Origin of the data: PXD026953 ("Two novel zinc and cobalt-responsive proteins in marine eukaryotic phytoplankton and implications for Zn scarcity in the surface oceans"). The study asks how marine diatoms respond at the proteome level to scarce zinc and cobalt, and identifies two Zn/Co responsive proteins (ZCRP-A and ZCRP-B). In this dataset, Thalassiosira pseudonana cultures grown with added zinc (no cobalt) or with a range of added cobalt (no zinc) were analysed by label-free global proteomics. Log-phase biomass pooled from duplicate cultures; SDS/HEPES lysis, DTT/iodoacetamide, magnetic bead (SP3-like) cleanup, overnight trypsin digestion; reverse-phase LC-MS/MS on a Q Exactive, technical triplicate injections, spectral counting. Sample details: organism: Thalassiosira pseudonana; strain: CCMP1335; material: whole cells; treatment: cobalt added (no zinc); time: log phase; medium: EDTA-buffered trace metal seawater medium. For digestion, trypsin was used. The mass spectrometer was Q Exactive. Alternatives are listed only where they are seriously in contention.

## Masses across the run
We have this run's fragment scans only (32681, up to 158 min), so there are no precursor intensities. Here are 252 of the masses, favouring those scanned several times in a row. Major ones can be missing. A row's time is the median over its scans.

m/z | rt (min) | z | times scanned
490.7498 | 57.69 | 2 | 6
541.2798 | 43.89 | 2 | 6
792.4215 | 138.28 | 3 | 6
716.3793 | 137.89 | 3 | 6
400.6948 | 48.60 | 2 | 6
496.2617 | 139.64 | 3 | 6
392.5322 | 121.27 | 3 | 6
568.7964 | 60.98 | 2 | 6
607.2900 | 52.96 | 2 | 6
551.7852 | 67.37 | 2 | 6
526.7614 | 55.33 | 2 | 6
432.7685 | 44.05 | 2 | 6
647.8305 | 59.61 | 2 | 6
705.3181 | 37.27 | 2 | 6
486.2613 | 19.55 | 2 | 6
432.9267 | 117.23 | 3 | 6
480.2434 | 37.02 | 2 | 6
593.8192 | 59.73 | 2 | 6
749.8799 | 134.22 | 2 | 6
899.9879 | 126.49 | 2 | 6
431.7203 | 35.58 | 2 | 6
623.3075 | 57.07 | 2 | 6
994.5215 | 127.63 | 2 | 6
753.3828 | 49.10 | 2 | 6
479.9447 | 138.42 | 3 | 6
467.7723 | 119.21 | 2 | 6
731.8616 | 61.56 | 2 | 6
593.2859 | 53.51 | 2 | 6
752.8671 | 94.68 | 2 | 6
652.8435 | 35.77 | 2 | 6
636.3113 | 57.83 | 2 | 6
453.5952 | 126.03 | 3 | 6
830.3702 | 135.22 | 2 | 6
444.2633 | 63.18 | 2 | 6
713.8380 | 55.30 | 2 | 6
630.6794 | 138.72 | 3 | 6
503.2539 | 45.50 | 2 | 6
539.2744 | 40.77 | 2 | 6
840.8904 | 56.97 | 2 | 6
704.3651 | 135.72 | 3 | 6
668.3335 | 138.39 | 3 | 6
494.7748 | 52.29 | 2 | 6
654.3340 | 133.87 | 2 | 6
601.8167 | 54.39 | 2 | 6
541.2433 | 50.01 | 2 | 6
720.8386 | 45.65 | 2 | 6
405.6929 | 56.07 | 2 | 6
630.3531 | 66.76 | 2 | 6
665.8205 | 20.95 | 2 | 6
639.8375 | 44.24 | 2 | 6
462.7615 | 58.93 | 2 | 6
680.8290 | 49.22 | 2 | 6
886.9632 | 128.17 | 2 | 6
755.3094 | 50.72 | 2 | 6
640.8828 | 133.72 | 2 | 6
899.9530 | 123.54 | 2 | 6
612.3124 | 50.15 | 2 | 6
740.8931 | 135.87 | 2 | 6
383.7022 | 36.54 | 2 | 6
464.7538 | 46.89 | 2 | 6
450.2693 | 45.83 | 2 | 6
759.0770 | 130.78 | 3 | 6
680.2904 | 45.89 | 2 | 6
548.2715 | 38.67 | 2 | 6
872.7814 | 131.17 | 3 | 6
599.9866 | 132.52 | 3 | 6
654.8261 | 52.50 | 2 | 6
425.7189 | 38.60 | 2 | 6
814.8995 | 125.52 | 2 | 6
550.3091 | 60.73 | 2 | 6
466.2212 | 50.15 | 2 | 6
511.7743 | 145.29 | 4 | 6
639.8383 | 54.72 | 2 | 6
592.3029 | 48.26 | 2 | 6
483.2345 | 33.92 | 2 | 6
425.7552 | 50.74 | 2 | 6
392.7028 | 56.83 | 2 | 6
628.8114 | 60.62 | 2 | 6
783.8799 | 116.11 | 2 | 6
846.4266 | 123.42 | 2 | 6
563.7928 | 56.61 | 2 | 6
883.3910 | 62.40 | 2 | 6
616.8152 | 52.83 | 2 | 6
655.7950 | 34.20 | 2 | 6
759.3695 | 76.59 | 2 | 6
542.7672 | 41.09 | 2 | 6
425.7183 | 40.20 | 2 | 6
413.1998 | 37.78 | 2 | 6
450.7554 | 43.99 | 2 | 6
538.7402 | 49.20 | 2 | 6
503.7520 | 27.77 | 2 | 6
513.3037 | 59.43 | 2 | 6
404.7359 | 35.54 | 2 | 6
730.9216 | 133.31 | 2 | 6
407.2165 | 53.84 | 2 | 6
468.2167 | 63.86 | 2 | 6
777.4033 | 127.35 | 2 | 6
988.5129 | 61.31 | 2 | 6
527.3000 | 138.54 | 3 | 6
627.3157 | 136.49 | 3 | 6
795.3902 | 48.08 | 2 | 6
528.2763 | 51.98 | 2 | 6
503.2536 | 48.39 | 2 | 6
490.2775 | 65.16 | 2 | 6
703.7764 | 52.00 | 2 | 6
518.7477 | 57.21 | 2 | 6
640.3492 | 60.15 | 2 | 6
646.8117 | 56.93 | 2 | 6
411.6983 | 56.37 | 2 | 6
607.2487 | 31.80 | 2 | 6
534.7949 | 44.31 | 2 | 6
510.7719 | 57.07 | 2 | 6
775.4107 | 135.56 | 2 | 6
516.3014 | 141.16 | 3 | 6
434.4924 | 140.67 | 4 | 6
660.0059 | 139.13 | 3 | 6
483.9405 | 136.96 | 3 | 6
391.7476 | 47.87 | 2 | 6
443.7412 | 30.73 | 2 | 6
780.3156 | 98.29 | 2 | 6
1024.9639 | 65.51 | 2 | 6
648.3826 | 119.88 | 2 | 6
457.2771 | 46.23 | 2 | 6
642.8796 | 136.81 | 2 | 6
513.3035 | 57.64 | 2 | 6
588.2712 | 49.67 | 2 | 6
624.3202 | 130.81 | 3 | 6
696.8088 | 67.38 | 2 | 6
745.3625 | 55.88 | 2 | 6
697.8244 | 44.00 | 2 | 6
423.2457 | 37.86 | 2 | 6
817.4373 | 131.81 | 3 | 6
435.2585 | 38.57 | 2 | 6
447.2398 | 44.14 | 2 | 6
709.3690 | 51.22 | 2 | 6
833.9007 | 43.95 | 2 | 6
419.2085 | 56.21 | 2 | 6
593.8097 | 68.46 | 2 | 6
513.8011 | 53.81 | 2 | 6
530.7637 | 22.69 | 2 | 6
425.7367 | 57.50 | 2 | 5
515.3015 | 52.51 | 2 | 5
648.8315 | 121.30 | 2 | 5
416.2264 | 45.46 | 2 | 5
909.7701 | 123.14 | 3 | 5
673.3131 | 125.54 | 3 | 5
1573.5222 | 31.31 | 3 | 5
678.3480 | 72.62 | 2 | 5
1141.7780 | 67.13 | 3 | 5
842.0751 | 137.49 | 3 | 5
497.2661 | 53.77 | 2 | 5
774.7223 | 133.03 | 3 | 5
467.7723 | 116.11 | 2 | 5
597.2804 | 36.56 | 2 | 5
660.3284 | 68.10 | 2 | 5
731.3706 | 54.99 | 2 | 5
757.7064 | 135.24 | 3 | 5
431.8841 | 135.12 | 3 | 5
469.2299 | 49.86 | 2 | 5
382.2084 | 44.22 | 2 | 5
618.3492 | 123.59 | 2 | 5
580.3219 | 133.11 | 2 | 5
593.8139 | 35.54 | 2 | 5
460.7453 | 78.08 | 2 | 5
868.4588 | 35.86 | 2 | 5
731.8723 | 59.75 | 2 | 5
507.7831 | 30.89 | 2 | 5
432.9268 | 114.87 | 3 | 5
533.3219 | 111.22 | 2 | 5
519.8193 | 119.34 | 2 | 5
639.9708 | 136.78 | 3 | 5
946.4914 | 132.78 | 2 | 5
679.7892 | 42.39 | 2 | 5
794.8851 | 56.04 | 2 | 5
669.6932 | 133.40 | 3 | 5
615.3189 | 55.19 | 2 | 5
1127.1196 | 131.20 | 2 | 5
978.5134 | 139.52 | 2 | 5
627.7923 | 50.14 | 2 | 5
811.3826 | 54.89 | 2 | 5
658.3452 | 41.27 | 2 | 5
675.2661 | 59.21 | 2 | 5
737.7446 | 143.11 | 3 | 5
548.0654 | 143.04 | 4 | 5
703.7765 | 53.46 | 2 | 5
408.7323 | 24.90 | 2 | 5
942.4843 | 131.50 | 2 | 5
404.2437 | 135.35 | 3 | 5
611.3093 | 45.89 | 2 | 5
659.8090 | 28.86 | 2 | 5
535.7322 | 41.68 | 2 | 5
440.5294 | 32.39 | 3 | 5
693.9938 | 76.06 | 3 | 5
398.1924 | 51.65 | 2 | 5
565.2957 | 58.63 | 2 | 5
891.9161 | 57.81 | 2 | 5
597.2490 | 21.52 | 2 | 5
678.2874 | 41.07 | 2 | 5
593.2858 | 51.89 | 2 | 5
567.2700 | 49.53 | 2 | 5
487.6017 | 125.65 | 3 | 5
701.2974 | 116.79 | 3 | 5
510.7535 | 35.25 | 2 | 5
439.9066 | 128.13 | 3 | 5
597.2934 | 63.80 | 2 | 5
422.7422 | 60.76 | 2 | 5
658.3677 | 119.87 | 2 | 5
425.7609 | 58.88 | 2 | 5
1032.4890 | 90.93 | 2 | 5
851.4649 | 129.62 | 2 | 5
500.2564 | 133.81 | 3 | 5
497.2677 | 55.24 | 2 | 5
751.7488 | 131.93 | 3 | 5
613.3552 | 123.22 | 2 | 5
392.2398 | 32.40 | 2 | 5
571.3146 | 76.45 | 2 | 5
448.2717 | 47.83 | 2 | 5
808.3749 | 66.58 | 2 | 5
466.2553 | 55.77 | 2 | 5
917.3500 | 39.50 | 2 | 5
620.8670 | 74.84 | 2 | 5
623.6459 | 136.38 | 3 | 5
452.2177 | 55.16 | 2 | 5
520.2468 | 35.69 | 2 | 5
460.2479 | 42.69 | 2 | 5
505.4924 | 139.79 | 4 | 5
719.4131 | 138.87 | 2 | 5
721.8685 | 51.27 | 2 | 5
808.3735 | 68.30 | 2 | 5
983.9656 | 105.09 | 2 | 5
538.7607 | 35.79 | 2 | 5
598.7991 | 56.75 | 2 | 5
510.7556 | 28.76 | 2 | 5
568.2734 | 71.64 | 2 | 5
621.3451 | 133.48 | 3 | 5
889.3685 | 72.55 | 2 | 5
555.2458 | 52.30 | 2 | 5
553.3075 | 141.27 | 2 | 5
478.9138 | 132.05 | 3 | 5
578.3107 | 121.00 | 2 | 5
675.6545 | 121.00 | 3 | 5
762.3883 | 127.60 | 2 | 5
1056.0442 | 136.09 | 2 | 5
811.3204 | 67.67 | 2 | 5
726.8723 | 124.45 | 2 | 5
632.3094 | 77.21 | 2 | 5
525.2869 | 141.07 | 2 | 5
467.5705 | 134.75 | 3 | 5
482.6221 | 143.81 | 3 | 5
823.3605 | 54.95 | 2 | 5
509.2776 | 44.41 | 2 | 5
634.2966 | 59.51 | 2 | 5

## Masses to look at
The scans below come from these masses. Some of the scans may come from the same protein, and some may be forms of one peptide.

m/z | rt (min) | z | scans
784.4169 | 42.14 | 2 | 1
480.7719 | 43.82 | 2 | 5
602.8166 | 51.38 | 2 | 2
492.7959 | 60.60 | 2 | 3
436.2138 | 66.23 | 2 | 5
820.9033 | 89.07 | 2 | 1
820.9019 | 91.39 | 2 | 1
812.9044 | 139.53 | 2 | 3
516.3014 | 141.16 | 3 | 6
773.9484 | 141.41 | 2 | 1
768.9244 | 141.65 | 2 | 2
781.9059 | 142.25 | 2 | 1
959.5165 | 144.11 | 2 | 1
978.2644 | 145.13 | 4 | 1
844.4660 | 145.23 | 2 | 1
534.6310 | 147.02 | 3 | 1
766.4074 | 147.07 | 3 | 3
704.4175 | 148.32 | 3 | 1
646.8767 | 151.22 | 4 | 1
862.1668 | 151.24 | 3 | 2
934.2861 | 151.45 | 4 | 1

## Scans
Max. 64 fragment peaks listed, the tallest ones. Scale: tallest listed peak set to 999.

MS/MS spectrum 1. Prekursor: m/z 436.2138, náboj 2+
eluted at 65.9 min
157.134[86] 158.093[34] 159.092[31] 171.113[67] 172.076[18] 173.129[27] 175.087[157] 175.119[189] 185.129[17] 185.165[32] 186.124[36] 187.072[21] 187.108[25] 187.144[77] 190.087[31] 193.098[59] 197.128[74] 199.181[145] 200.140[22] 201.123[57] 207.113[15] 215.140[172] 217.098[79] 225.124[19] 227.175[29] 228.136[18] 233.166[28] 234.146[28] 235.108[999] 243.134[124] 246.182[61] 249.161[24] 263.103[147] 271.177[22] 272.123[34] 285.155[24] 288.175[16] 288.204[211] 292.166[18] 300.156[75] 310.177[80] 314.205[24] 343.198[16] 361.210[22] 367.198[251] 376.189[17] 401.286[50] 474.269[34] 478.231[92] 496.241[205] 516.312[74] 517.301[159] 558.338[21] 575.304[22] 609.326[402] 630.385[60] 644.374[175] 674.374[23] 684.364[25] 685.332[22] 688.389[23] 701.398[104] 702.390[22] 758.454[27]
Best match: DFLEGYK
Reliability: moderate
Source protein: Uncharacterized protein (THAPSDRAFT_508, B8C572, Thalassiosira pseudonana), if the peptide is right
Peak labels:
157.134[86][none] 158.093[34][none] 159.092[31][none] 171.113[67][none] 172.076[18][none] 173.129[27][none] 175.087[157][none] 175.119[189][none] 185.129[17][none] 185.165[32][none] 186.124[36][none] 187.072[21][int. EG] 187.108[25][none] 187.144[77][none] 190.087[31][none] 193.098[59][none] 197.128[74][none] 199.181[145][none] 200.140[22][none] 201.123[57][none] 207.113[15][none] 215.140[172][int. LE-28] 217.098[79][none] 225.124[19][int. LE-18] 227.175[29][none] 228.136[18][none] 233.166[28][none] 234.146[28][none] 235.108[999][a2] 243.134[124][int. LE] 246.182[61][none] 249.161[24][none] 263.103[147][b2] 271.177[22][none] 272.123[34][none] 285.155[24][none] 288.175[16][none] 288.204[211][none] 292.166[18][y2-18] 300.156[75][int. LEG] 310.177[80][y2] 314.205[24][none] 343.198[16][none] 361.210[22][none] 367.198[251][y3] 376.189[17][b3] 401.286[50][none] 474.269[34][none] 478.231[92][y4-18] 496.241[205][y4] 516.312[74][none] 517.301[159][none] 558.338[21][none] 575.304[22][none] 609.326[402][y5] 630.385[60][none] 644.374[175][none] 674.374[23][none] 684.364[25][none] 685.332[22][none] 688.389[23][none] 701.398[104][none] 702.390[22][none] 758.454[27][none]

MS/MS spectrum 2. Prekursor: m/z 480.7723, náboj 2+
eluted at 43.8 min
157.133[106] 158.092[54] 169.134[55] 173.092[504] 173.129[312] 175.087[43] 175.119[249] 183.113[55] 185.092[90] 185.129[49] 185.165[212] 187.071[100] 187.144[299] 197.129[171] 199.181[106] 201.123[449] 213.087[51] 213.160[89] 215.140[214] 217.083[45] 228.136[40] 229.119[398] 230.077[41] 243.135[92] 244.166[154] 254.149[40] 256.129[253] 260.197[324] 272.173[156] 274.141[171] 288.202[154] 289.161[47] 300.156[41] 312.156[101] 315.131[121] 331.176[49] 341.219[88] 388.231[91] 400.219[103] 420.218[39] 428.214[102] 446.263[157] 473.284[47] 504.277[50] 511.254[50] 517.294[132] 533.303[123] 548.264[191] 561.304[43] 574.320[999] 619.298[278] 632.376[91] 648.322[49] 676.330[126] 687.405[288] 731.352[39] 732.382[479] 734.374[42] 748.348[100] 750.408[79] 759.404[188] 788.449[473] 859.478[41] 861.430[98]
Best match: TATLGAGELK
Reliability: very high
Source protein: 60S ribosomal protein L18a (RL18a, B8BZG7, Thalassiosira pseudonana)
Peak labels:
157.133[106][none] 158.092[54][none] 169.134[55][none] 173.092[504][b2] 173.129[312][none] 175.087[43][none] 175.119[249][none] 183.113[55][none] 185.092[90][none] 185.129[49][none] 185.165[212][none] 187.071[100][none] 187.144[299][none] 197.129[171][none] 199.181[106][none] 201.123[449][none] 213.087[51][none] 213.160[89][none] 215.140[214][none] 217.083[45][none] 228.136[40][none] 229.119[398][none] 230.077[41][none] 243.135[92][none] 244.166[154][none] 254.149[40][none] 256.129[253][b3-18] 260.197[324][y2] 272.173[156][none] 274.141[171][b3] 288.202[154][none] 289.161[47][none] 300.156[41][int. GEL] 312.156[101][none] 315.131[121][int. GAGE] 331.176[49][none] 341.219[88][none] 388.231[91][none] 400.219[103][none] 420.218[39][none] 428.214[102][none] 446.263[157][y4] 473.284[47][none] 504.277[50][none] 511.254[50][none] 517.294[132][y5] 533.303[123][none] 548.264[191][none] 561.304[43][none] 574.320[999][y6] 619.298[278][none] 632.376[91][none] 648.322[49][none] 676.330[126][none] 687.405[288][y7] 731.352[39][none] 732.382[479][none] 734.374[42][none] 748.348[100][none] 750.408[79][none] 759.404[188][none] 788.449[473][y8] 859.478[41][y9] 861.430[98][none]
Probably co-isolated: VELAC[+57.0215]VGGR (2+), giving y1 175.12, b2 229.12, y3 289.16, y4 388.23, y5 548.26, y6 619.30, y7 732.38, y8 861.43

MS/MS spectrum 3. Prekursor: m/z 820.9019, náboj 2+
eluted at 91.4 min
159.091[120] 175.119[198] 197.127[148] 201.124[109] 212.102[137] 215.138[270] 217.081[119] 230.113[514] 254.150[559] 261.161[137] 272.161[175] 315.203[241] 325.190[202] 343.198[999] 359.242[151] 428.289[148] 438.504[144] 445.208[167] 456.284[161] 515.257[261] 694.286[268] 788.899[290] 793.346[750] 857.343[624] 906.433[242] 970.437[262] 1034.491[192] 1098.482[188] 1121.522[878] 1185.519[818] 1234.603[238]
Best match: LTGAISQLYDEM[+15.9949]AGR
Reliability: very high
Source protein: 60S ribosomal protein L18a (RL18a, B8BZG7, Thalassiosira pseudonana)
Peak labels:
159.091[120][none] 175.119[198][y1] 197.127[148][b2-18] 201.124[109][int. IS] 212.102[137][int. TGA-18] 215.138[270][b2] 217.081[119][none] 230.113[514][int. TGA] 254.150[559][b3-18] 261.161[137][none] 272.161[175][b3] 315.203[241][a4] 325.190[202][b4-18] 343.198[999][b4] 359.242[151][none] 428.289[148][a5] 438.504[144][none] 445.208[167][none] 456.284[161][b5] 515.257[261][y5-64] 694.286[268][y6] 788.899[290][parent-64^2] 793.346[750][y7-64] 857.343[624][y7] 906.433[242][y8-64] 970.437[262][y8] 1034.491[192][y9-64] 1098.482[188][y9] 1121.522[878][y10-64] 1185.519[818][y10] 1234.603[238][y11-64]

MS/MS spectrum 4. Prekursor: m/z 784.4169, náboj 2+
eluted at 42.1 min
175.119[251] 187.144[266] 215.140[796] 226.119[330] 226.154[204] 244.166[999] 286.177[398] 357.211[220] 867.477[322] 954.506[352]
Best match: TLAAANASGPNAANVPK at M+1
Reliability: high
Source protein: Uncharacterized protein (THAPSDRAFT_10560, B8CDW0, Thalassiosira pseudonana)
Peak labels:
175.119[251][none] 187.144[266][a2] 215.140[796][b2] 226.119[330][none] 226.154[204][y2-18] 244.166[999][y2] 286.177[398][b3] 357.211[220][b4] 867.477[322][y9] 954.506[352][y10]

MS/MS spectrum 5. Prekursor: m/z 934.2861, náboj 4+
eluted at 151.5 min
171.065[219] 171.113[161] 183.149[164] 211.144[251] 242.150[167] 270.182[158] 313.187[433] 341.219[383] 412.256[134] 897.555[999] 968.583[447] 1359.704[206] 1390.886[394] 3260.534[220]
Best match: AVVAAPSTPVEKDPNAGTVGVALGAAPLLVAPLVALSAAR
Reliability: low
Source protein: Uncharacterized protein (THAPSDRAFT_9394, B8CB74, Thalassiosira pseudonana), if the peptide is right
Peak labels:
171.065[219][none] 171.113[161][b2] 183.149[164][int. PL-28] 211.144[251][int. PL] 242.150[167][int. VAA] 270.182[158][b3] 313.187[433][int. ALGA] 341.219[383][b4] 412.256[134][b5] 897.555[999][y9] 968.583[447][y10] 1359.704[206][none] 1390.886[394][y14] 3260.534[220][none]

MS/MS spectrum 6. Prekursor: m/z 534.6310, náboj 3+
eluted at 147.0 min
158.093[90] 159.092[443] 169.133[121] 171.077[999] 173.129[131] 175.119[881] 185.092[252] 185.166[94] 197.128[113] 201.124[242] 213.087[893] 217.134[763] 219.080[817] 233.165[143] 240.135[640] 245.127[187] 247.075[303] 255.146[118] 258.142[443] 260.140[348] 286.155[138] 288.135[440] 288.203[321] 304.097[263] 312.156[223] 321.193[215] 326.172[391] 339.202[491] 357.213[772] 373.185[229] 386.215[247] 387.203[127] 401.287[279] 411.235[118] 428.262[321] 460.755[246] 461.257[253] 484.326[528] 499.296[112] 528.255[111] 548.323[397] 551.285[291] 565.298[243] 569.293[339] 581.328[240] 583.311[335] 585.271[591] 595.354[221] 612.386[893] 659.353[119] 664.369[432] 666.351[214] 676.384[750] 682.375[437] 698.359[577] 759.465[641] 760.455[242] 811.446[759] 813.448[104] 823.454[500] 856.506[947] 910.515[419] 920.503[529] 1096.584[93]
Best match: EKVPDIPFQM[+15.9949]LLR
Reliability: very high
Source protein: Pyruvate carboxylase (THAPSDRAFT_269908, B8CE42, Thalassiosira pseudonana)
Peak labels:
158.093[90][y1-17] 159.092[443][none] 169.133[121][none] 171.077[999][none] 173.129[131][none] 175.119[881][y1] 185.092[252][none] 185.166[94][none] 197.128[113][none] 201.124[242][none] 213.087[893][none] 217.134[763][none] 219.080[817][none] 233.165[143][none] 240.135[640][b2-18] 245.127[187][none] 247.075[303][none] 255.146[118][none] 258.142[443][b2] 260.140[348][none] 286.155[138][none] 288.135[440][none] 288.203[321][y2] 304.097[263][none] 312.156[223][int. VPD] 321.193[215][none] 326.172[391][int. PDI] 339.202[491][b3-18] 357.213[772][b3] 373.185[229][int. PFQ] 386.215[247][none] 387.203[127][none] 401.287[279][y3] 411.235[118][none] 428.262[321][none] 460.755[246][y7^2] 461.257[253][y7^2 isotope] 484.326[528][y4-64] 499.296[112][none] 528.255[111][none] 548.323[397][y4] 551.285[291][b5-18] 565.298[243][none] 569.293[339][b5] 581.328[240][none] 583.311[335][none] 585.271[591][none] 595.354[221][none] 612.386[893][y5-64] 659.353[119][y5-17] 664.369[432][b6-18] 666.351[214][none] 676.384[750][y5] 682.375[437][b6] 698.359[577][none] 759.465[641][none] 760.455[242][none] 811.446[759][none] 813.448[104][none] 823.454[500][y6] 856.506[947][y7-64] 910.515[419][none] 920.503[529][y7] 1096.584[93][none]

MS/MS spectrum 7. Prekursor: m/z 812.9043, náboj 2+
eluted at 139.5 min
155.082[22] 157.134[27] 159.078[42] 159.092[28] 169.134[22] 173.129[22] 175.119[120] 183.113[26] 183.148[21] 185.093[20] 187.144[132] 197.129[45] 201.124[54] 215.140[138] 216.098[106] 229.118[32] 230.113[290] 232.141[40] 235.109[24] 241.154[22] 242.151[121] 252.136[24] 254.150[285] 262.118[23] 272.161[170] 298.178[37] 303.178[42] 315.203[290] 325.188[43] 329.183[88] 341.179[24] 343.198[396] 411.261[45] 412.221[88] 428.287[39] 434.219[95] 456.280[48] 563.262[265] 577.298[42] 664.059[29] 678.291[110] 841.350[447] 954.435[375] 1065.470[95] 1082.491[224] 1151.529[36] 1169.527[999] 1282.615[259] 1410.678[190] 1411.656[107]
Compared with scan 3, the neutral mass is about 16.00 Da lighter. The peaks in common include that scan's b2, b3, b4, b5 and y1. Shifted by that mass: scan 3's y6 to 678.29, y7 to 841.35, y8 to 954.44, y9 to 1082.49, y10 to 1169.53.
Best match: LTGAISQLYDEMAGR
Reliability: very high
Source protein: 60S ribosomal protein L18a (RL18a, B8BZG7, Thalassiosira pseudonana)
Peak labels:
155.082[22][none] 157.134[27][none] 159.078[42][int. TG] 159.092[28][none] 169.134[22][none] 173.129[22][int. IS-28] 175.119[120][y1] 183.113[26][int. IS-18] 183.148[21][none] 185.093[20][none] 187.144[132][a2] 197.129[45][b2-18] 201.124[54][int. IS] 215.140[138][b2] 216.098[106][int. SQ] 229.118[32][none] 230.113[290][int. TGA] 232.141[40][y2] 235.109[24][none] 241.154[22][none] 242.151[121][int. QL] 252.136[24][none] 254.150[285][b3-18] 262.118[23][none] 272.161[170][b3] 298.178[37][none] 303.178[42][y3] 315.203[290][a4] 325.188[43][b4-18] 329.183[88][int. ISQ] 341.179[24][none] 343.198[396][b4] 411.261[45][none] 412.221[88][none] 428.287[39][a5] 434.219[95][y4] 456.280[48][b5] 563.262[265][y5] 577.298[42][none] 664.059[29][none] 678.291[110][y6] 841.350[447][y7] 954.435[375][y8] 1065.470[95][y9-17] 1082.491[224][y9] 1151.529[36][y10-18] 1169.527[999][y10] 1282.615[259][y11] 1410.678[190][y13] 1411.656[107][none]

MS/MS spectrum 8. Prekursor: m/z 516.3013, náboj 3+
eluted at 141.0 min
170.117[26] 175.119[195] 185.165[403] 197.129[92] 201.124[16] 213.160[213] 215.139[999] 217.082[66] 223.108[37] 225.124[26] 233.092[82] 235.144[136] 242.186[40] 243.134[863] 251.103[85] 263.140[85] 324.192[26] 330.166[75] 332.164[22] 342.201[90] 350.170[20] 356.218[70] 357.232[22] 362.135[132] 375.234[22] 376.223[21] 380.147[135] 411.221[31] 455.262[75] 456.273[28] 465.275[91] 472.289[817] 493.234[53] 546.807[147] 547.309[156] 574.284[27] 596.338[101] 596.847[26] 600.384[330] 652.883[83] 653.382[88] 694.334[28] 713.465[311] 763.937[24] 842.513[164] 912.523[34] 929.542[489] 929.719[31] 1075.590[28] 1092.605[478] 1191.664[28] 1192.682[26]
Best match: LELVYSELKPSIR
Reliability: very high
Source protein: V-type h-ATPase subunit (THAPSDRAFT_29117, B8C6R8, Thalassiosira pseudonana)
Peak labels:
170.117[26][none] 175.119[195][y1] 185.165[403][int. LV-28] 197.129[92][none] 201.124[16][int. SI] 213.160[213][int. LV] 215.139[999][a2] 217.082[66][int. SE] 223.108[37][int. YS-28] 225.124[26][b2-18] 233.092[82][int. YS-18] 235.144[136][int. VY-28] 242.186[40][int. LK] 243.134[863][b2] 251.103[85][int. YS] 263.140[85][int. VY] 324.192[26][int. ELV-18] 330.166[75][int. SEL] 332.164[22][none] 342.201[90][int. ELV] 350.170[20][int. VYS] 356.218[70][b3] 357.232[22][none] 362.135[132][int. YSE-18] 375.234[22][y3] 376.223[21][int. LVY] 380.147[135][int. YSE] 411.221[31][none] 455.262[75][y4-17] 456.273[28][y8-18^2] 465.275[91][y8^2] 472.289[817][y4] 493.234[53][none] 546.807[147][y9^2] 547.309[156][y9^2 isotope] 574.284[27][none] 596.338[101][y10^2] 596.847[26][none] 600.384[330][y5] 652.883[83][y11^2] 653.382[88][y11^2 isotope] 694.334[28][none] 713.465[311][y6] 763.937[24][none] 842.513[164][y7] 912.523[34][y8-17] 929.542[489][y8] 929.719[31][none] 1075.590[28][none] 1092.605[478][y9] 1191.664[28][y10] 1192.682[26][none]

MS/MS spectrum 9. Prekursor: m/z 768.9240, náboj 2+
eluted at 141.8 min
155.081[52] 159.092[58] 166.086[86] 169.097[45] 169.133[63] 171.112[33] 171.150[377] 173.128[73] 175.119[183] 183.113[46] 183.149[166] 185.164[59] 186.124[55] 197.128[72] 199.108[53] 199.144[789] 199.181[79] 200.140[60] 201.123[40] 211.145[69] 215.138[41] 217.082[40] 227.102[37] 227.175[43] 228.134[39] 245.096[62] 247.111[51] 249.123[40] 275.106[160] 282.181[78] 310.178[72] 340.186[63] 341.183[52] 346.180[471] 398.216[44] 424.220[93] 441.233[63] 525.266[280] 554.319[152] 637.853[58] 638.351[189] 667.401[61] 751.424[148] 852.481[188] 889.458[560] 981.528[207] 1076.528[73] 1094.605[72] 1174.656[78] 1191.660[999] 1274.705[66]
Best match: VVM[+15.9949]PLETLLTNYK
Reliability: very high
Source protein: Uncharacterized protein (THAPSDRAFT_508, B8C572, Thalassiosira pseudonana)
Peak labels:
155.081[52][none] 159.092[58][none] 166.086[86][none] 169.097[45][none] 169.133[63][none] 171.112[33][none] 171.150[377][a2] 173.128[73][none] 175.119[183][none] 183.113[46][none] 183.149[166][int. PL-28] 185.164[59][none] 186.124[55][none] 197.128[72][int. TL-18] 199.108[53][none] 199.144[789][b2] 199.181[79][int. LL-28] 200.140[60][none] 201.123[40][none] 211.145[69][int. PL] 215.138[41][int. TL] 217.082[40][none] 227.102[37][none] 227.175[43][int. LL] 228.134[39][none] 245.096[62][int. M[+15.9949]P] 247.111[51][int. VM[+15.9949]] 249.123[40][none] 275.106[160][none] 282.181[78][b3-64] 310.178[72][y2] 340.186[63][int. PLE] 341.183[52][none] 346.180[471][b3] 398.216[44][none] 424.220[93][y3] 441.233[63][int. PLET] 525.266[280][y4] 554.319[152][int. PLETL] 637.853[58][none] 638.351[189][y5] 667.401[61][int. PLETLL] 751.424[148][y6] 852.481[188][y7] 889.458[560][none] 981.528[207][y8] 1076.528[73][none] 1094.605[72][y9] 1174.656[78][y10-17] 1191.660[999][y10] 1274.705[66][y11-64]

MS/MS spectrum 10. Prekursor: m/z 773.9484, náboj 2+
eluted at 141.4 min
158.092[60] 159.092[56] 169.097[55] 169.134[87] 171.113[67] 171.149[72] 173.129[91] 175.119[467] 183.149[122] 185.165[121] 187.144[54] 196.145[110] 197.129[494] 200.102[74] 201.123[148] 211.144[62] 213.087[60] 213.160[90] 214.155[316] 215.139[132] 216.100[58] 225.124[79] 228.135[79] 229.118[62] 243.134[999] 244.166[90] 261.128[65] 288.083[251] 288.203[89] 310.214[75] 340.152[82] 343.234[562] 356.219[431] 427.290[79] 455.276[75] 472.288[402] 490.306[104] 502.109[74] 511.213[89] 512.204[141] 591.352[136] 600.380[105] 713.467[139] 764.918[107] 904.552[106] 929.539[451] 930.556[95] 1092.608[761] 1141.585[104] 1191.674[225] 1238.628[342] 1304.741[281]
Same neutral mass as scan 8, in a different charge state and at about the same time. Shared peaks include scan 8's b3, y1, y4, y5, y6, y8, y9 and y10.
Best match: LELVYSELKPSIR
Reliability: very high
Source protein: V-type h-ATPase subunit (THAPSDRAFT_29117, B8C6R8, Thalassiosira pseudonana)
Peak labels:
158.092[60][y1-17] 159.092[56][none] 169.097[55][none] 169.134[87][none] 171.113[67][none] 171.149[72][none] 173.129[91][int. SI-28] 175.119[467][y1] 183.149[122][none] 185.165[121][int. LV-28] 187.144[54][none] 196.145[110][none] 197.129[494][none] 200.102[74][none] 201.123[148][int. SI] 211.144[62][none] 213.087[60][none] 213.160[90][int. LV] 214.155[316][none] 215.139[132][a2] 216.100[58][none] 225.124[79][b2-18] 228.135[79][none] 229.118[62][none] 243.134[999][b2] 244.166[90][none] 261.128[65][none] 288.083[251][none] 288.203[89][y2] 310.214[75][none] 340.152[82][none] 343.234[562][none] 356.219[431][b3] 427.290[79][none] 455.276[75][none] 472.288[402][y4] 490.306[104][none] 502.109[74][none] 511.213[89][none] 512.204[141][none] 591.352[136][none] 600.380[105][y5] 713.467[139][y6] 764.918[107][none] 904.552[106][none] 929.539[451][y8] 930.556[95][none] 1092.608[761][y9] 1141.585[104][none] 1191.674[225][y10] 1238.628[342][none] 1304.741[281][none]

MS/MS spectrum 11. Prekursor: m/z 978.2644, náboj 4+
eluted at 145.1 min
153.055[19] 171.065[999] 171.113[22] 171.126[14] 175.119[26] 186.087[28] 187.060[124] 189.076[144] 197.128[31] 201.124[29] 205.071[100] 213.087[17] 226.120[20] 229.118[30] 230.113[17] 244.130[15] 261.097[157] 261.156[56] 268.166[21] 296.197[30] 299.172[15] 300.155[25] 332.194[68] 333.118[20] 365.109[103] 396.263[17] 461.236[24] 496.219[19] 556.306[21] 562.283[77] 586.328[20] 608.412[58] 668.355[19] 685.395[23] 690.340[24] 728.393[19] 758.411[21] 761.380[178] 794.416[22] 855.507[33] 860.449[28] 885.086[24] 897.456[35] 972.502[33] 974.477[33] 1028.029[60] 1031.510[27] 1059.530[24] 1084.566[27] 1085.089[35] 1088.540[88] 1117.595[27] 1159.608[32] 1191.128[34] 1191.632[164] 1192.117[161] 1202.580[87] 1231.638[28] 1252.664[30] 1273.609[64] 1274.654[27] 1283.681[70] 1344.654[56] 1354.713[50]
Best match: KAPVLVNQDM[+15.9949]LDVM[+15.9949]KPGSVLVDLAAANGGNVAQTEANK
Reliability: high
Source protein: NAD(P) transhydrogenase, mitochondrial (THAPSDRAFT_33859, B8C1J0, Thalassiosira pseudonana)
Peak labels:
153.055[19][none] 171.065[999][none] 171.113[22][none] 171.126[14][none] 175.119[26][none] 186.087[28][none] 187.060[124][none] 189.076[144][none] 197.128[31][none] 201.124[29][none] 205.071[100][none] 213.087[17][none] 226.120[20][none] 229.118[30][none] 230.113[17][none] 244.130[15][y2-17] 261.097[157][none] 261.156[56][y2] 268.166[21][int. APV] 296.197[30][b6-17^2] 299.172[15][int. VAQ] 300.155[25][int. DLA] 332.194[68][y3] 333.118[20][none] 365.109[103][none] 396.263[17][b4] 461.236[24][y4] 496.219[19][none] 556.306[21][none] 562.283[77][y5] 586.328[20][none] 608.412[58][b6] 668.355[19][none] 685.395[23][none] 690.340[24][y6] 728.393[19][none] 758.411[21][none] 761.380[178][y7] 794.416[22][none] 855.507[33][none] 860.449[28][y8] 885.086[24][none] 897.456[35][b16-18^2] 972.502[33][none] 974.477[33][y9] 1028.029[60][b19^2] 1031.510[27][y10] 1059.530[24][none] 1084.566[27][b20^2] 1085.089[35][none] 1088.540[88][y11] 1117.595[27][none] 1159.608[32][none] 1191.128[34][none] 1191.632[164][b22^2] 1192.117[161][none] 1202.580[87][y12] 1231.638[28][none] 1252.664[30][none] 1273.609[64][y13] 1274.654[27][none] 1283.681[70][b24^2] 1344.654[56][y14] 1354.713[50][b26^2]

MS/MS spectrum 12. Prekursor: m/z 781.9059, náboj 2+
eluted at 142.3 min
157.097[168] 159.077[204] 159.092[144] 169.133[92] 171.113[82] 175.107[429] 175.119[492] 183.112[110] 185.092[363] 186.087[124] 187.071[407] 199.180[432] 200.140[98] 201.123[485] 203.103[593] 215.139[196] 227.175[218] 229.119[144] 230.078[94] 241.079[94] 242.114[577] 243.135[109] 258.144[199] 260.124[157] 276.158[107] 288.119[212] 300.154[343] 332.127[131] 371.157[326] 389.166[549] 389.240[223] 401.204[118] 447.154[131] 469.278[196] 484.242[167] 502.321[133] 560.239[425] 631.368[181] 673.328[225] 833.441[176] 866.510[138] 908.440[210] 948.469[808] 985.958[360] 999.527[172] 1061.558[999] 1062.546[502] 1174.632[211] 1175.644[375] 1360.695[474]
Best match: TTGEILDCVEIIEK
Reliability: very high
Source protein: 60S ribosomal protein L18a (RL18a, B8BZG7, Thalassiosira pseudonana)
Peak labels:
157.097[168][none] 159.077[204][int. TG] 159.092[144][none] 169.133[92][none] 171.113[82][none] 175.107[429][a2] 175.119[492][none] 183.112[110][none] 185.092[363][b2-18] 186.087[124][none] 187.071[407][int. GE] 199.180[432][int. IL-28] 200.140[98][none] 201.123[485][int. LD-28] 203.103[593][b2] 215.139[196][int. EI-28] 227.175[218][int. IL] 229.119[144][int. LD] 230.078[94][none] 241.079[94][none] 242.114[577][b3-18] 243.135[109][int. EI] 258.144[199][y2-18] 260.124[157][b3] 276.158[107][y2] 288.119[212][int. TGE] 300.154[343][int. GEI] 332.127[131][int. LDC] 371.157[326][b4-18] 389.166[549][b4] 389.240[223][y3] 401.204[118][int. TGEI] 447.154[131][int. DCVE] 469.278[196][none] 484.242[167][b5-18] 502.321[133][y4] 560.239[425][none] 631.368[181][y5] 673.328[225][none] 833.441[176][y7] 866.510[138][none] 908.440[210][none] 948.469[808][y8] 985.958[360][none] 999.527[172][none] 1061.558[999][y9] 1062.546[502][none] 1174.632[211][y10] 1175.644[375][none] 1360.695[474][y12]

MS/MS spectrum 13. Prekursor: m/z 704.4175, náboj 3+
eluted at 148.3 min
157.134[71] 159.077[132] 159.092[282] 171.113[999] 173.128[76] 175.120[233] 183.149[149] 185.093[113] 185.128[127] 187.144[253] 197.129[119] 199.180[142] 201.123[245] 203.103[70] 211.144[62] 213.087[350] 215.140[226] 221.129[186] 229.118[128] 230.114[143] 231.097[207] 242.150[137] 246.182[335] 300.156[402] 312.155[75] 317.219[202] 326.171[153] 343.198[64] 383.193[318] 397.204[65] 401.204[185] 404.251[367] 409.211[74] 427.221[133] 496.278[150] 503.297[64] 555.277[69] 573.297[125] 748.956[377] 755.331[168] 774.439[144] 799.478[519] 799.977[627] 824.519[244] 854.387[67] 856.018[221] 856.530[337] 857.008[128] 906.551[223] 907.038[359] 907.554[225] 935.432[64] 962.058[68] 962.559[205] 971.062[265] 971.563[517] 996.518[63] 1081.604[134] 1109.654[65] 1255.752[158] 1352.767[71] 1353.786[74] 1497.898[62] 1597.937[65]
Best match: AVETLTGALFQRPPLISAVK
Reliability: high
Source protein: Uncharacterized protein (THAPSDRAFT_508, B8C572, Thalassiosira pseudonana)
Peak labels:
157.134[71][int. AL-28] 159.077[132][int. TG] 159.092[282][none] 171.113[999][b2] 173.128[76][int. IS-28] 175.120[233][none] 183.149[149][int. PL-28] 185.093[113][none] 185.128[127][int. AL] 187.144[253][int. TL-28] 197.129[119][int. TL-18] 199.180[142][none] 201.123[245][int. IS] 203.103[70][int. ET-28] 211.144[62][int. PL] 213.087[350][int. ET-18] 215.140[226][int. TL] 221.129[186][none] 229.118[128][int. VE] 230.114[143][int. TGA] 231.097[207][int. ET] 242.150[137][int. GAL] 246.182[335][y2] 300.156[402][b3] 312.155[75][none] 317.219[202][y3] 326.171[153][none] 343.198[64][int. LTGA] 383.193[318][b4-18] 397.204[65][none] 401.204[185][b4] 404.251[367][y4] 409.211[74][none] 427.221[133][none] 496.278[150][b5-18] 503.297[64][none] 555.277[69][none] 573.297[125][none] 748.956[377][y14^2] 755.331[168][none] 774.439[144][none] 799.478[519][y15^2] 799.977[627][y15^2 isotope] 824.519[244][y8] 854.387[67][none] 856.018[221][y16^2] 856.530[337][none] 857.008[128][none] 906.551[223][none] 907.038[359][none] 907.554[225][none] 935.432[64][none] 962.058[68][y18-18^2] 962.559[205][y18-17^2] 971.062[265][y18^2] 971.563[517][y18^2 isotope] 996.518[63][none] 1081.604[134][none] 1109.654[65][none] 1255.752[158][y11] 1352.767[71][none] 1353.786[74][none] 1497.898[62][none] 1597.937[65][y15]

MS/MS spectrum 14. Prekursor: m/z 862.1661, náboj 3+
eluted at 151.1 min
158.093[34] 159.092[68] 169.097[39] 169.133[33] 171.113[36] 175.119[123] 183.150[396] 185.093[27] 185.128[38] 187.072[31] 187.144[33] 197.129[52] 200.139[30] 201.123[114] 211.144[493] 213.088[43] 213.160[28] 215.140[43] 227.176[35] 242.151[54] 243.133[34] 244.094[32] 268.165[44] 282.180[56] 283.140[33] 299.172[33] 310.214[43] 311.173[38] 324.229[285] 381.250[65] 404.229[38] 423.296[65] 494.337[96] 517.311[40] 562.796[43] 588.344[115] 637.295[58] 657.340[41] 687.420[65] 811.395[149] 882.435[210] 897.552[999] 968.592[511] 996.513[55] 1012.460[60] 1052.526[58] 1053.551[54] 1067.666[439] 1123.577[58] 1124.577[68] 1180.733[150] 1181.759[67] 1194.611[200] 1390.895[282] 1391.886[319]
Best match: DPNAGTVGVALGAAPLLVAPLVALSAAR
Reliability: very high
Source protein: Uncharacterized protein (THAPSDRAFT_9394, B8CB74, Thalassiosira pseudonana)
Peak labels:
158.093[34][y1-17] 159.092[68][none] 169.097[39][int. AP] 169.133[33][none] 171.113[36][int. VA] 175.119[123][y1] 183.150[396][int. PL-28] 185.093[27][a2] 185.128[38][int. AL] 187.072[31][none] 187.144[33][none] 197.129[52][none] 200.139[30][none] 201.123[114][int. TV] 211.144[493][int. PL] 213.088[43][b2] 213.160[28][int. LV] 215.140[43][none] 227.176[35][int. LL] 242.151[54][int. ALG] 243.133[34][none] 244.094[32][none] 268.165[44][int. VAP] 282.180[56][int. APL] 283.140[33][int. PNA] 299.172[33][none] 310.214[43][int. PLV] 311.173[38][none] 324.229[285][int. PLL] 381.250[65][int. LVAP] 404.229[38][y4] 423.296[65][int. PLLV] 494.337[96][int. PLLVA] 517.311[40][y5] 562.796[43][none] 588.344[115][y6] 637.295[58][b7-18] 657.340[41][none] 687.420[65][y7] 811.395[149][b9] 882.435[210][b10] 897.552[999][y9] 968.592[511][y10] 996.513[55][none] 1012.460[60][none] 1052.526[58][b12] 1053.551[54][none] 1067.666[439][y11] 1123.577[58][b13] 1124.577[68][b13 isotope] 1180.733[150][y12] 1181.759[67][none] 1194.611[200][b14] 1390.895[282][y14] 1391.886[319][none]

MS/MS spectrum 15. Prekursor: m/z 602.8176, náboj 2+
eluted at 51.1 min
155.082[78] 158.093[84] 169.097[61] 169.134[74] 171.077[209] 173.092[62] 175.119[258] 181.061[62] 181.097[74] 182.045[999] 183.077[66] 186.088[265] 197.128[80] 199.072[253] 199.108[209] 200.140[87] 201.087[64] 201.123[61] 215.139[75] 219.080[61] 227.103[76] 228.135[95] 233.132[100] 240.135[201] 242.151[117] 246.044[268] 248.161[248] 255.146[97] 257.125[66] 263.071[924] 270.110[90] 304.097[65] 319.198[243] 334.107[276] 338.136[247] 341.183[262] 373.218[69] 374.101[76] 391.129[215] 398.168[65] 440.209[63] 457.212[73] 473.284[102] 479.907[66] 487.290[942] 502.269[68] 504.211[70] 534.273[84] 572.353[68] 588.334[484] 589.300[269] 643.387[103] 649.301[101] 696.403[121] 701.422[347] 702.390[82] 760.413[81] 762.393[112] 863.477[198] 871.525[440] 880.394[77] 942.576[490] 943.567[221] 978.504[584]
Best match: DM[+15.9949]AGLLTPAATK
Reliability: very high
Source protein: Pyruvate carboxylase (THAPSDRAFT_269908, B8CE42, Thalassiosira pseudonana)
Peak labels:
155.082[78][none] 158.093[84][none] 169.097[61][none] 169.134[74][none] 171.077[209][none] 173.092[62][none] 175.119[258][none] 181.061[62][none] 181.097[74][none] 182.045[999][none] 183.077[66][none] 186.088[265][none] 197.128[80][none] 199.072[253][b2-64] 199.108[209][none] 200.140[87][none] 201.087[64][none] 201.123[61][none] 215.139[75][none] 219.080[61][none] 227.103[76][none] 228.135[95][none] 233.132[100][none] 240.135[201][int. PAA] 242.151[117][int. AGL] 246.044[268][none] 248.161[248][y2] 255.146[97][none] 257.125[66][none] 263.071[924][b2] 270.110[90][b3-64] 304.097[65][none] 319.198[243][y3] 334.107[276][b3] 338.136[247][none] 341.183[262][int. TPAA] 373.218[69][none] 374.101[76][none] 391.129[215][b4] 398.168[65][none] 440.209[63][none] 457.212[73][none] 473.284[102][none] 479.907[66][none] 487.290[942][y5] 502.269[68][none] 504.211[70][b5] 534.273[84][none] 572.353[68][none] 588.334[484][y6] 589.300[269][none] 643.387[103][none] 649.301[101][none] 696.403[121][none] 701.422[347][y7] 702.390[82][none] 760.413[81][none] 762.393[112][none] 863.477[198][none] 871.525[440][y9] 880.394[77][none] 942.576[490][none] 943.567[221][none] 978.504[584][none]

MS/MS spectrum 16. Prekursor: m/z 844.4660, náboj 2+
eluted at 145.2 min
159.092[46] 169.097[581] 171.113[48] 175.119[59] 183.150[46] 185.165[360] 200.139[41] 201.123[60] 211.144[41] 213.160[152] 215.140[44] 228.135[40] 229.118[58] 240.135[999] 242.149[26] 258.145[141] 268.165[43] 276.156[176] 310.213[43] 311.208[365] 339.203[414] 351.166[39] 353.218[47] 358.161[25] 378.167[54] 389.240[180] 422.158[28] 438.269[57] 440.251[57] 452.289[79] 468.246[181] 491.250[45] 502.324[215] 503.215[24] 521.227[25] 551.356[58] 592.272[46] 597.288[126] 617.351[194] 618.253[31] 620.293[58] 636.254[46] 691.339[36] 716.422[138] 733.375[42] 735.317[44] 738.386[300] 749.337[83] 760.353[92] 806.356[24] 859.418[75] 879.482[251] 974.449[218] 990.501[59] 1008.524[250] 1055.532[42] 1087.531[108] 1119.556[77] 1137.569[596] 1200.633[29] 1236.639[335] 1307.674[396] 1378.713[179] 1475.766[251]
Best match: VLPAAVEEYVDIIEK
Reliability: very high
Source protein: V-type h-ATPase subunit (THAPSDRAFT_29117, B8C6R8, Thalassiosira pseudonana)
Peak labels:
159.092[46][none] 169.097[581][int. PA] 171.113[48][int. AV] 175.119[59][none] 183.150[46][int. LP-28] 185.165[360][a2] 200.139[41][none] 201.123[60][int. VE-28] 211.144[41][int. LP] 213.160[152][b2] 215.140[44][none] 228.135[40][none] 229.118[58][int. VE] 240.135[999][int. PAA] 242.149[26][int. AAV] 258.145[141][y2-18] 268.165[43][none] 276.156[176][y2] 310.213[43][b3] 311.208[365][none] 339.203[414][int. PAAV] 351.166[39][none] 353.218[47][int. LPAA] 358.161[25][int. VEE] 378.167[54][int. YVD] 389.240[180][y3] 422.158[28][int. EEY] 438.269[57][none] 440.251[57][none] 452.289[79][b5] 468.246[181][int. PAAVE] 491.250[45][int. YVDI] 502.324[215][y4] 503.215[24][none] 521.227[25][int. VEEY] 551.356[58][b6] 592.272[46][none] 597.288[126][int. PAAVEE] 617.351[194][y5] 618.253[31][none] 620.293[58][none] 636.254[46][none] 691.339[36][none] 716.422[138][y6] 733.375[42][none] 735.317[44][none] 738.386[300][y13^2] 749.337[83][none] 760.353[92][none] 806.356[24][none] 859.418[75][none] 879.482[251][y7] 974.449[218][none] 990.501[59][none] 1008.524[250][y8] 1055.532[42][none] 1087.531[108][none] 1119.556[77][y9-18] 1137.569[596][y9] 1200.633[29][none] 1236.639[335][y10] 1307.674[396][y11] 1378.713[179][y12] 1475.766[251][y13]

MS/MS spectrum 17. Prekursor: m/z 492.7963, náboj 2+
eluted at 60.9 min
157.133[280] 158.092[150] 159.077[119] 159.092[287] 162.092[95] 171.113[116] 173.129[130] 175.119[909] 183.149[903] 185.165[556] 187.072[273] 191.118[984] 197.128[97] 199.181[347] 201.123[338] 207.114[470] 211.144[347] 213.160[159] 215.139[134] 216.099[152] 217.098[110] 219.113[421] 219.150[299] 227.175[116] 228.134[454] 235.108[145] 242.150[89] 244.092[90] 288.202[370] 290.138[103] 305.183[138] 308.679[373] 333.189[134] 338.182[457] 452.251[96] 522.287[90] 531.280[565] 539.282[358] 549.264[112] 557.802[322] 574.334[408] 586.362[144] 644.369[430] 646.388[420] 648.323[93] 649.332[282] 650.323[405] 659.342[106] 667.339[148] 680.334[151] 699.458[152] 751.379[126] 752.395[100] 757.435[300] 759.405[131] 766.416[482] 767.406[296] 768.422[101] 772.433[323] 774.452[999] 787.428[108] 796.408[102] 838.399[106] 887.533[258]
Best match: none found

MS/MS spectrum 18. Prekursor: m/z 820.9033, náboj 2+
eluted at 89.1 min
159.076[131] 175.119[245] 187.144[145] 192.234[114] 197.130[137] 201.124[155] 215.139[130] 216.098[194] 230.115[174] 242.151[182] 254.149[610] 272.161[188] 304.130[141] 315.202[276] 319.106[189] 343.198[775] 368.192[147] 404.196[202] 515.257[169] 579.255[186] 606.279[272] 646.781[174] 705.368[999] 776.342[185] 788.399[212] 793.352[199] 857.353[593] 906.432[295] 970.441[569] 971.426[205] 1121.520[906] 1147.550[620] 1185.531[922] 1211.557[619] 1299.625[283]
Same precursor as scan 3, but 2 min earlier. Recurring here: scan 3's b2, b3, b4, y1, y7, y8 and y10.
Best match: LTGAISQLYDEM[+15.9949]AGR
Reliability: very high
Source protein: 60S ribosomal protein L18a (RL18a, B8BZG7, Thalassiosira pseudonana)
Peak labels:
159.076[131][none] 175.119[245][y1] 187.144[145][a2] 192.234[114][none] 197.130[137][b2-18] 201.124[155][none] 215.139[130][b2] 216.098[194][none] 230.115[174][int. TGA] 242.151[182][int. GAI] 254.149[610][b3-18] 272.161[188][b3] 304.130[141][none] 315.202[276][a4] 319.106[189][none] 343.198[775][b4] 368.192[147][none] 404.196[202][none] 515.257[169][y5-64] 579.255[186][y5] 606.279[272][none] 646.781[174][none] 705.368[999][none] 776.342[185][none] 788.399[212][none] 793.352[199][y7-64] 857.353[593][y7] 906.432[295][y8-64] 970.441[569][y8] 971.426[205][none] 1121.520[906][y10-64] 1147.550[620][none] 1185.531[922][y10] 1211.557[619][none] 1299.625[283][none]

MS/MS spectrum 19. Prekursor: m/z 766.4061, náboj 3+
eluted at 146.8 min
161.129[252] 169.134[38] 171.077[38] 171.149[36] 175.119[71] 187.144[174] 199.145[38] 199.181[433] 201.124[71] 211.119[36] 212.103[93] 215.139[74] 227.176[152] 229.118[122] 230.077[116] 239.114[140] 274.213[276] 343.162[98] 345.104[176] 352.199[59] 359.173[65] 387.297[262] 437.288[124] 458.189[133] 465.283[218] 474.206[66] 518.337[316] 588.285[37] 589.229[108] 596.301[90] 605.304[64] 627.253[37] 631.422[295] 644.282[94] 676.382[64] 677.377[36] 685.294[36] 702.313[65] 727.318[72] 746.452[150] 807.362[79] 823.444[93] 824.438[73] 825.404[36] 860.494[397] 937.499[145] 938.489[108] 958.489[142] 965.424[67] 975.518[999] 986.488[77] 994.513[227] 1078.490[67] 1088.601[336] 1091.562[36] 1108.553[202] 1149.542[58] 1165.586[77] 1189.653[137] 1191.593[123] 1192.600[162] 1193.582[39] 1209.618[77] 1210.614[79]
Best match: not identified

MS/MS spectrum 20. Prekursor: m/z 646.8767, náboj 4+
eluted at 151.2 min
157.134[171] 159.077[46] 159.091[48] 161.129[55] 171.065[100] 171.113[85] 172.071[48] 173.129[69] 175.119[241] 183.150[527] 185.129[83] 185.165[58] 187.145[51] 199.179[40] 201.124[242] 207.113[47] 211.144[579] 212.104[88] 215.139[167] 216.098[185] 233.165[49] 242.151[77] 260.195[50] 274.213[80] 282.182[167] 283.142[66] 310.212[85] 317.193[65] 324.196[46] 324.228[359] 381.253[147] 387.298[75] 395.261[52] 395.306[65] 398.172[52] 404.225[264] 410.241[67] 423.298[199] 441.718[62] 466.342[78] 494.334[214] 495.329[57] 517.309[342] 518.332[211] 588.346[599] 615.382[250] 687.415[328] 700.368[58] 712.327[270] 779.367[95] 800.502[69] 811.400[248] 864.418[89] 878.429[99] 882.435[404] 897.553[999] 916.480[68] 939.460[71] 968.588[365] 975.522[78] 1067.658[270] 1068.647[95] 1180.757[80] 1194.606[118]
Same neutral mass as scan 14, in a different charge state and at about the same time. Recurring here: that scan's y1, y4, y5, y6, y7, y9, y10 and y11.
Best match: DPNAGTVGVALGAAPLLVAPLVALSAAR
Reliability: very high
Source protein: Uncharacterized protein (THAPSDRAFT_9394, B8CB74, Thalassiosira pseudonana)
Peak labels:
157.134[171][int. AL-28] 159.077[46][int. GT] 159.091[48][none] 161.129[55][none] 171.065[100][none] 171.113[85][int. VA] 172.071[48][none] 173.129[69][int. TV-28] 175.119[241][y1] 183.150[527][int. PL-28] 185.129[83][int. AL] 185.165[58][none] 187.145[51][none] 199.179[40][none] 201.124[242][int. TV] 207.113[47][none] 211.144[579][int. PL] 212.104[88][int. PN] 215.139[167][none] 216.098[185][none] 233.165[49][none] 242.151[77][int. ALG] 260.195[50][none] 274.213[80][none] 282.182[167][int. APL] 283.142[66][int. PNA] 310.212[85][int. PLV] 317.193[65][y3] 324.196[46][none] 324.228[359][int. PLL] 381.253[147][int. LVAP] 387.298[75][none] 395.261[52][none] 395.306[65][none] 398.172[52][none] 404.225[264][y4] 410.241[67][none] 423.298[199][int. PLLV] 441.718[62][none] 466.342[78][none] 494.334[214][int. PLLVA] 495.329[57][none] 517.309[342][y5] 518.332[211][none] 588.346[599][y6] 615.382[250][none] 687.415[328][y7] 700.368[58][none] 712.327[270][b8] 779.367[95][none] 800.502[69][y8] 811.400[248][b9] 864.418[89][b10-18] 878.429[99][none] 882.435[404][b10] 897.553[999][y9] 916.480[68][none] 939.460[71][none] 968.588[365][y10] 975.522[78][none] 1067.658[270][y11] 1068.647[95][none] 1180.757[80][none] 1194.606[118][b14]

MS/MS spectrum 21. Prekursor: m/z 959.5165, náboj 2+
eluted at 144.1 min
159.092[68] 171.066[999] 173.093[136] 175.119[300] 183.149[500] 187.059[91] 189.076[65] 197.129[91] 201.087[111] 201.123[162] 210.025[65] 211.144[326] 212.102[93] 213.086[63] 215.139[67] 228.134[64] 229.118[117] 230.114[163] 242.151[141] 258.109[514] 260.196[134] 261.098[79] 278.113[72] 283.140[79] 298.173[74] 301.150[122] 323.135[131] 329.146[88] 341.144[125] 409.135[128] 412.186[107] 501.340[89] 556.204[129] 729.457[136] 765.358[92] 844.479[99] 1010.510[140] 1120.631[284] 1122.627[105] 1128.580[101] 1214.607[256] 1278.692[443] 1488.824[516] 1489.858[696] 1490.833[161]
Best match: AEGATPISAYLDIDQIIK
Reliability: very high
Source protein: Pyruvate carboxylase (THAPSDRAFT_269908, B8CE42, Thalassiosira pseudonana)
Peak labels:
159.092[68][none] 171.066[999][none] 173.093[136][a2] 175.119[300][none] 183.149[500][none] 187.059[91][none] 189.076[65][none] 197.129[91][none] 201.087[111][b2] 201.123[162][none] 210.025[65][none] 211.144[326][none] 212.102[93][none] 213.086[63][none] 215.139[67][none] 228.134[64][none] 229.118[117][none] 230.114[163][a3] 242.151[141][none] 258.109[514][b3] 260.196[134][y2] 261.098[79][none] 278.113[72][none] 283.140[79][none] 298.173[74][none] 301.150[122][a4] 323.135[131][none] 329.146[88][b4] 341.144[125][none] 409.135[128][none] 412.186[107][b5-18] 501.340[89][y4] 556.204[129][none] 729.457[136][y6] 765.358[92][none] 844.479[99][y7] 1010.510[140][none] 1120.631[284][y9] 1122.627[105][none] 1128.580[101][none] 1214.607[256][none] 1278.692[443][y11] 1488.824[516][y13] 1489.858[696][none] 1490.833[161][none]

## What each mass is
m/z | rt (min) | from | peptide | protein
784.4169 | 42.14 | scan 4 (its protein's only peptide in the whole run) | TLAAANASGPNAANVPK at M+1 | Uncharacterized protein (B8CDW0) (rests on one peptide)
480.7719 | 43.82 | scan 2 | TATLGAGELK | RL18a
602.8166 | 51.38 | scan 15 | DM[+15.9949]AGLLTPAATK | Pyruvate carboxylase (B8CE42)
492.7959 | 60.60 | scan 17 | unknown | -
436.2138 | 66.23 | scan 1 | DFLEGYK (uncertain) | Uncharacterized protein (B8C572), if the peptide is right
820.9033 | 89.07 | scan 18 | LTGAISQLYDEM[+15.9949]AGR | RL18a
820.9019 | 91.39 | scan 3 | LTGAISQLYDEM[+15.9949]AGR | RL18a
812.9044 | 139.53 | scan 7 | LTGAISQLYDEMAGR | RL18a
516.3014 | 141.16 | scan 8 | LELVYSELKPSIR | V-type h-ATPase subunit (B8C6R8)
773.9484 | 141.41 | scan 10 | LELVYSELKPSIR | V-type h-ATPase subunit (B8C6R8)
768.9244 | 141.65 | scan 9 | VVM[+15.9949]PLETLLTNYK | Uncharacterized protein (B8C572)
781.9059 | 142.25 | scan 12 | TTGEILDCVEIIEK | RL18a
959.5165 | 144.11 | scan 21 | AEGATPISAYLDIDQIIK | Pyruvate carboxylase (B8CE42)
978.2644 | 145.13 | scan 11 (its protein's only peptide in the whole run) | KAPVLVNQDM[+15.9949]LDVM[+15.9949]KPGSVLVDLAAANGGNVAQTEANK | NAD(P) transhydrogenase, mitochondrial (B8C1J0) (rests on one peptide)
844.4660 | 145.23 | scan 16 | VLPAAVEEYVDIIEK | V-type h-ATPase subunit (B8C6R8)
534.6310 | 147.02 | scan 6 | EKVPDIPFQM[+15.9949]LLR | Pyruvate carboxylase (B8CE42)
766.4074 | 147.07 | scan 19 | unknown | -
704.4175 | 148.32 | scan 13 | AVETLTGALFQRPPLISAVK | Uncharacterized protein (B8C572)
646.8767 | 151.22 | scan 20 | DPNAGTVGVALGAAPLLVAPLVALSAAR | Uncharacterized protein (B8CB74)
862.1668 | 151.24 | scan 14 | DPNAGTVGVALGAAPLLVAPLVALSAAR | Uncharacterized protein (B8CB74)
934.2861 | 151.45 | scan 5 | AVVAAPSTPVEKDPNAGTVGVALGAAPLLVAPLVALSAAR (uncertain) | Uncharacterized protein (B8CB74), if the peptide is right

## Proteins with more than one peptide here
- Scans 2, 3, 7, 12 and 18: 3 peptides of 60S ribosomal protein L18a (RL18a, B8BZG7, Thalassiosira pseudonana). These scans cover residues 57-70, 102-116 and 129-138 of its 183 residues.
- Scans 6, 15 and 21: 3 peptides of Pyruvate carboxylase (THAPSDRAFT_269908, B8CE42, Thalassiosira pseudonana). These scans cover residues 49-66, 609-621 and 719-730 of its 1155 residues.
- Scans 8, 10 and 16: 2 peptides of V-type h-ATPase subunit (THAPSDRAFT_29117, B8C6R8, Thalassiosira pseudonana). These scans cover residues 132-146 and 193-205 of its 212 residues.
- Scans 9 and 13: 2 peptides of Uncharacterized protein (THAPSDRAFT_508, B8C572, Thalassiosira pseudonana). These scans cover residues 136-155 and 249-261 of its 458 residues. Scan 1 may belong here too.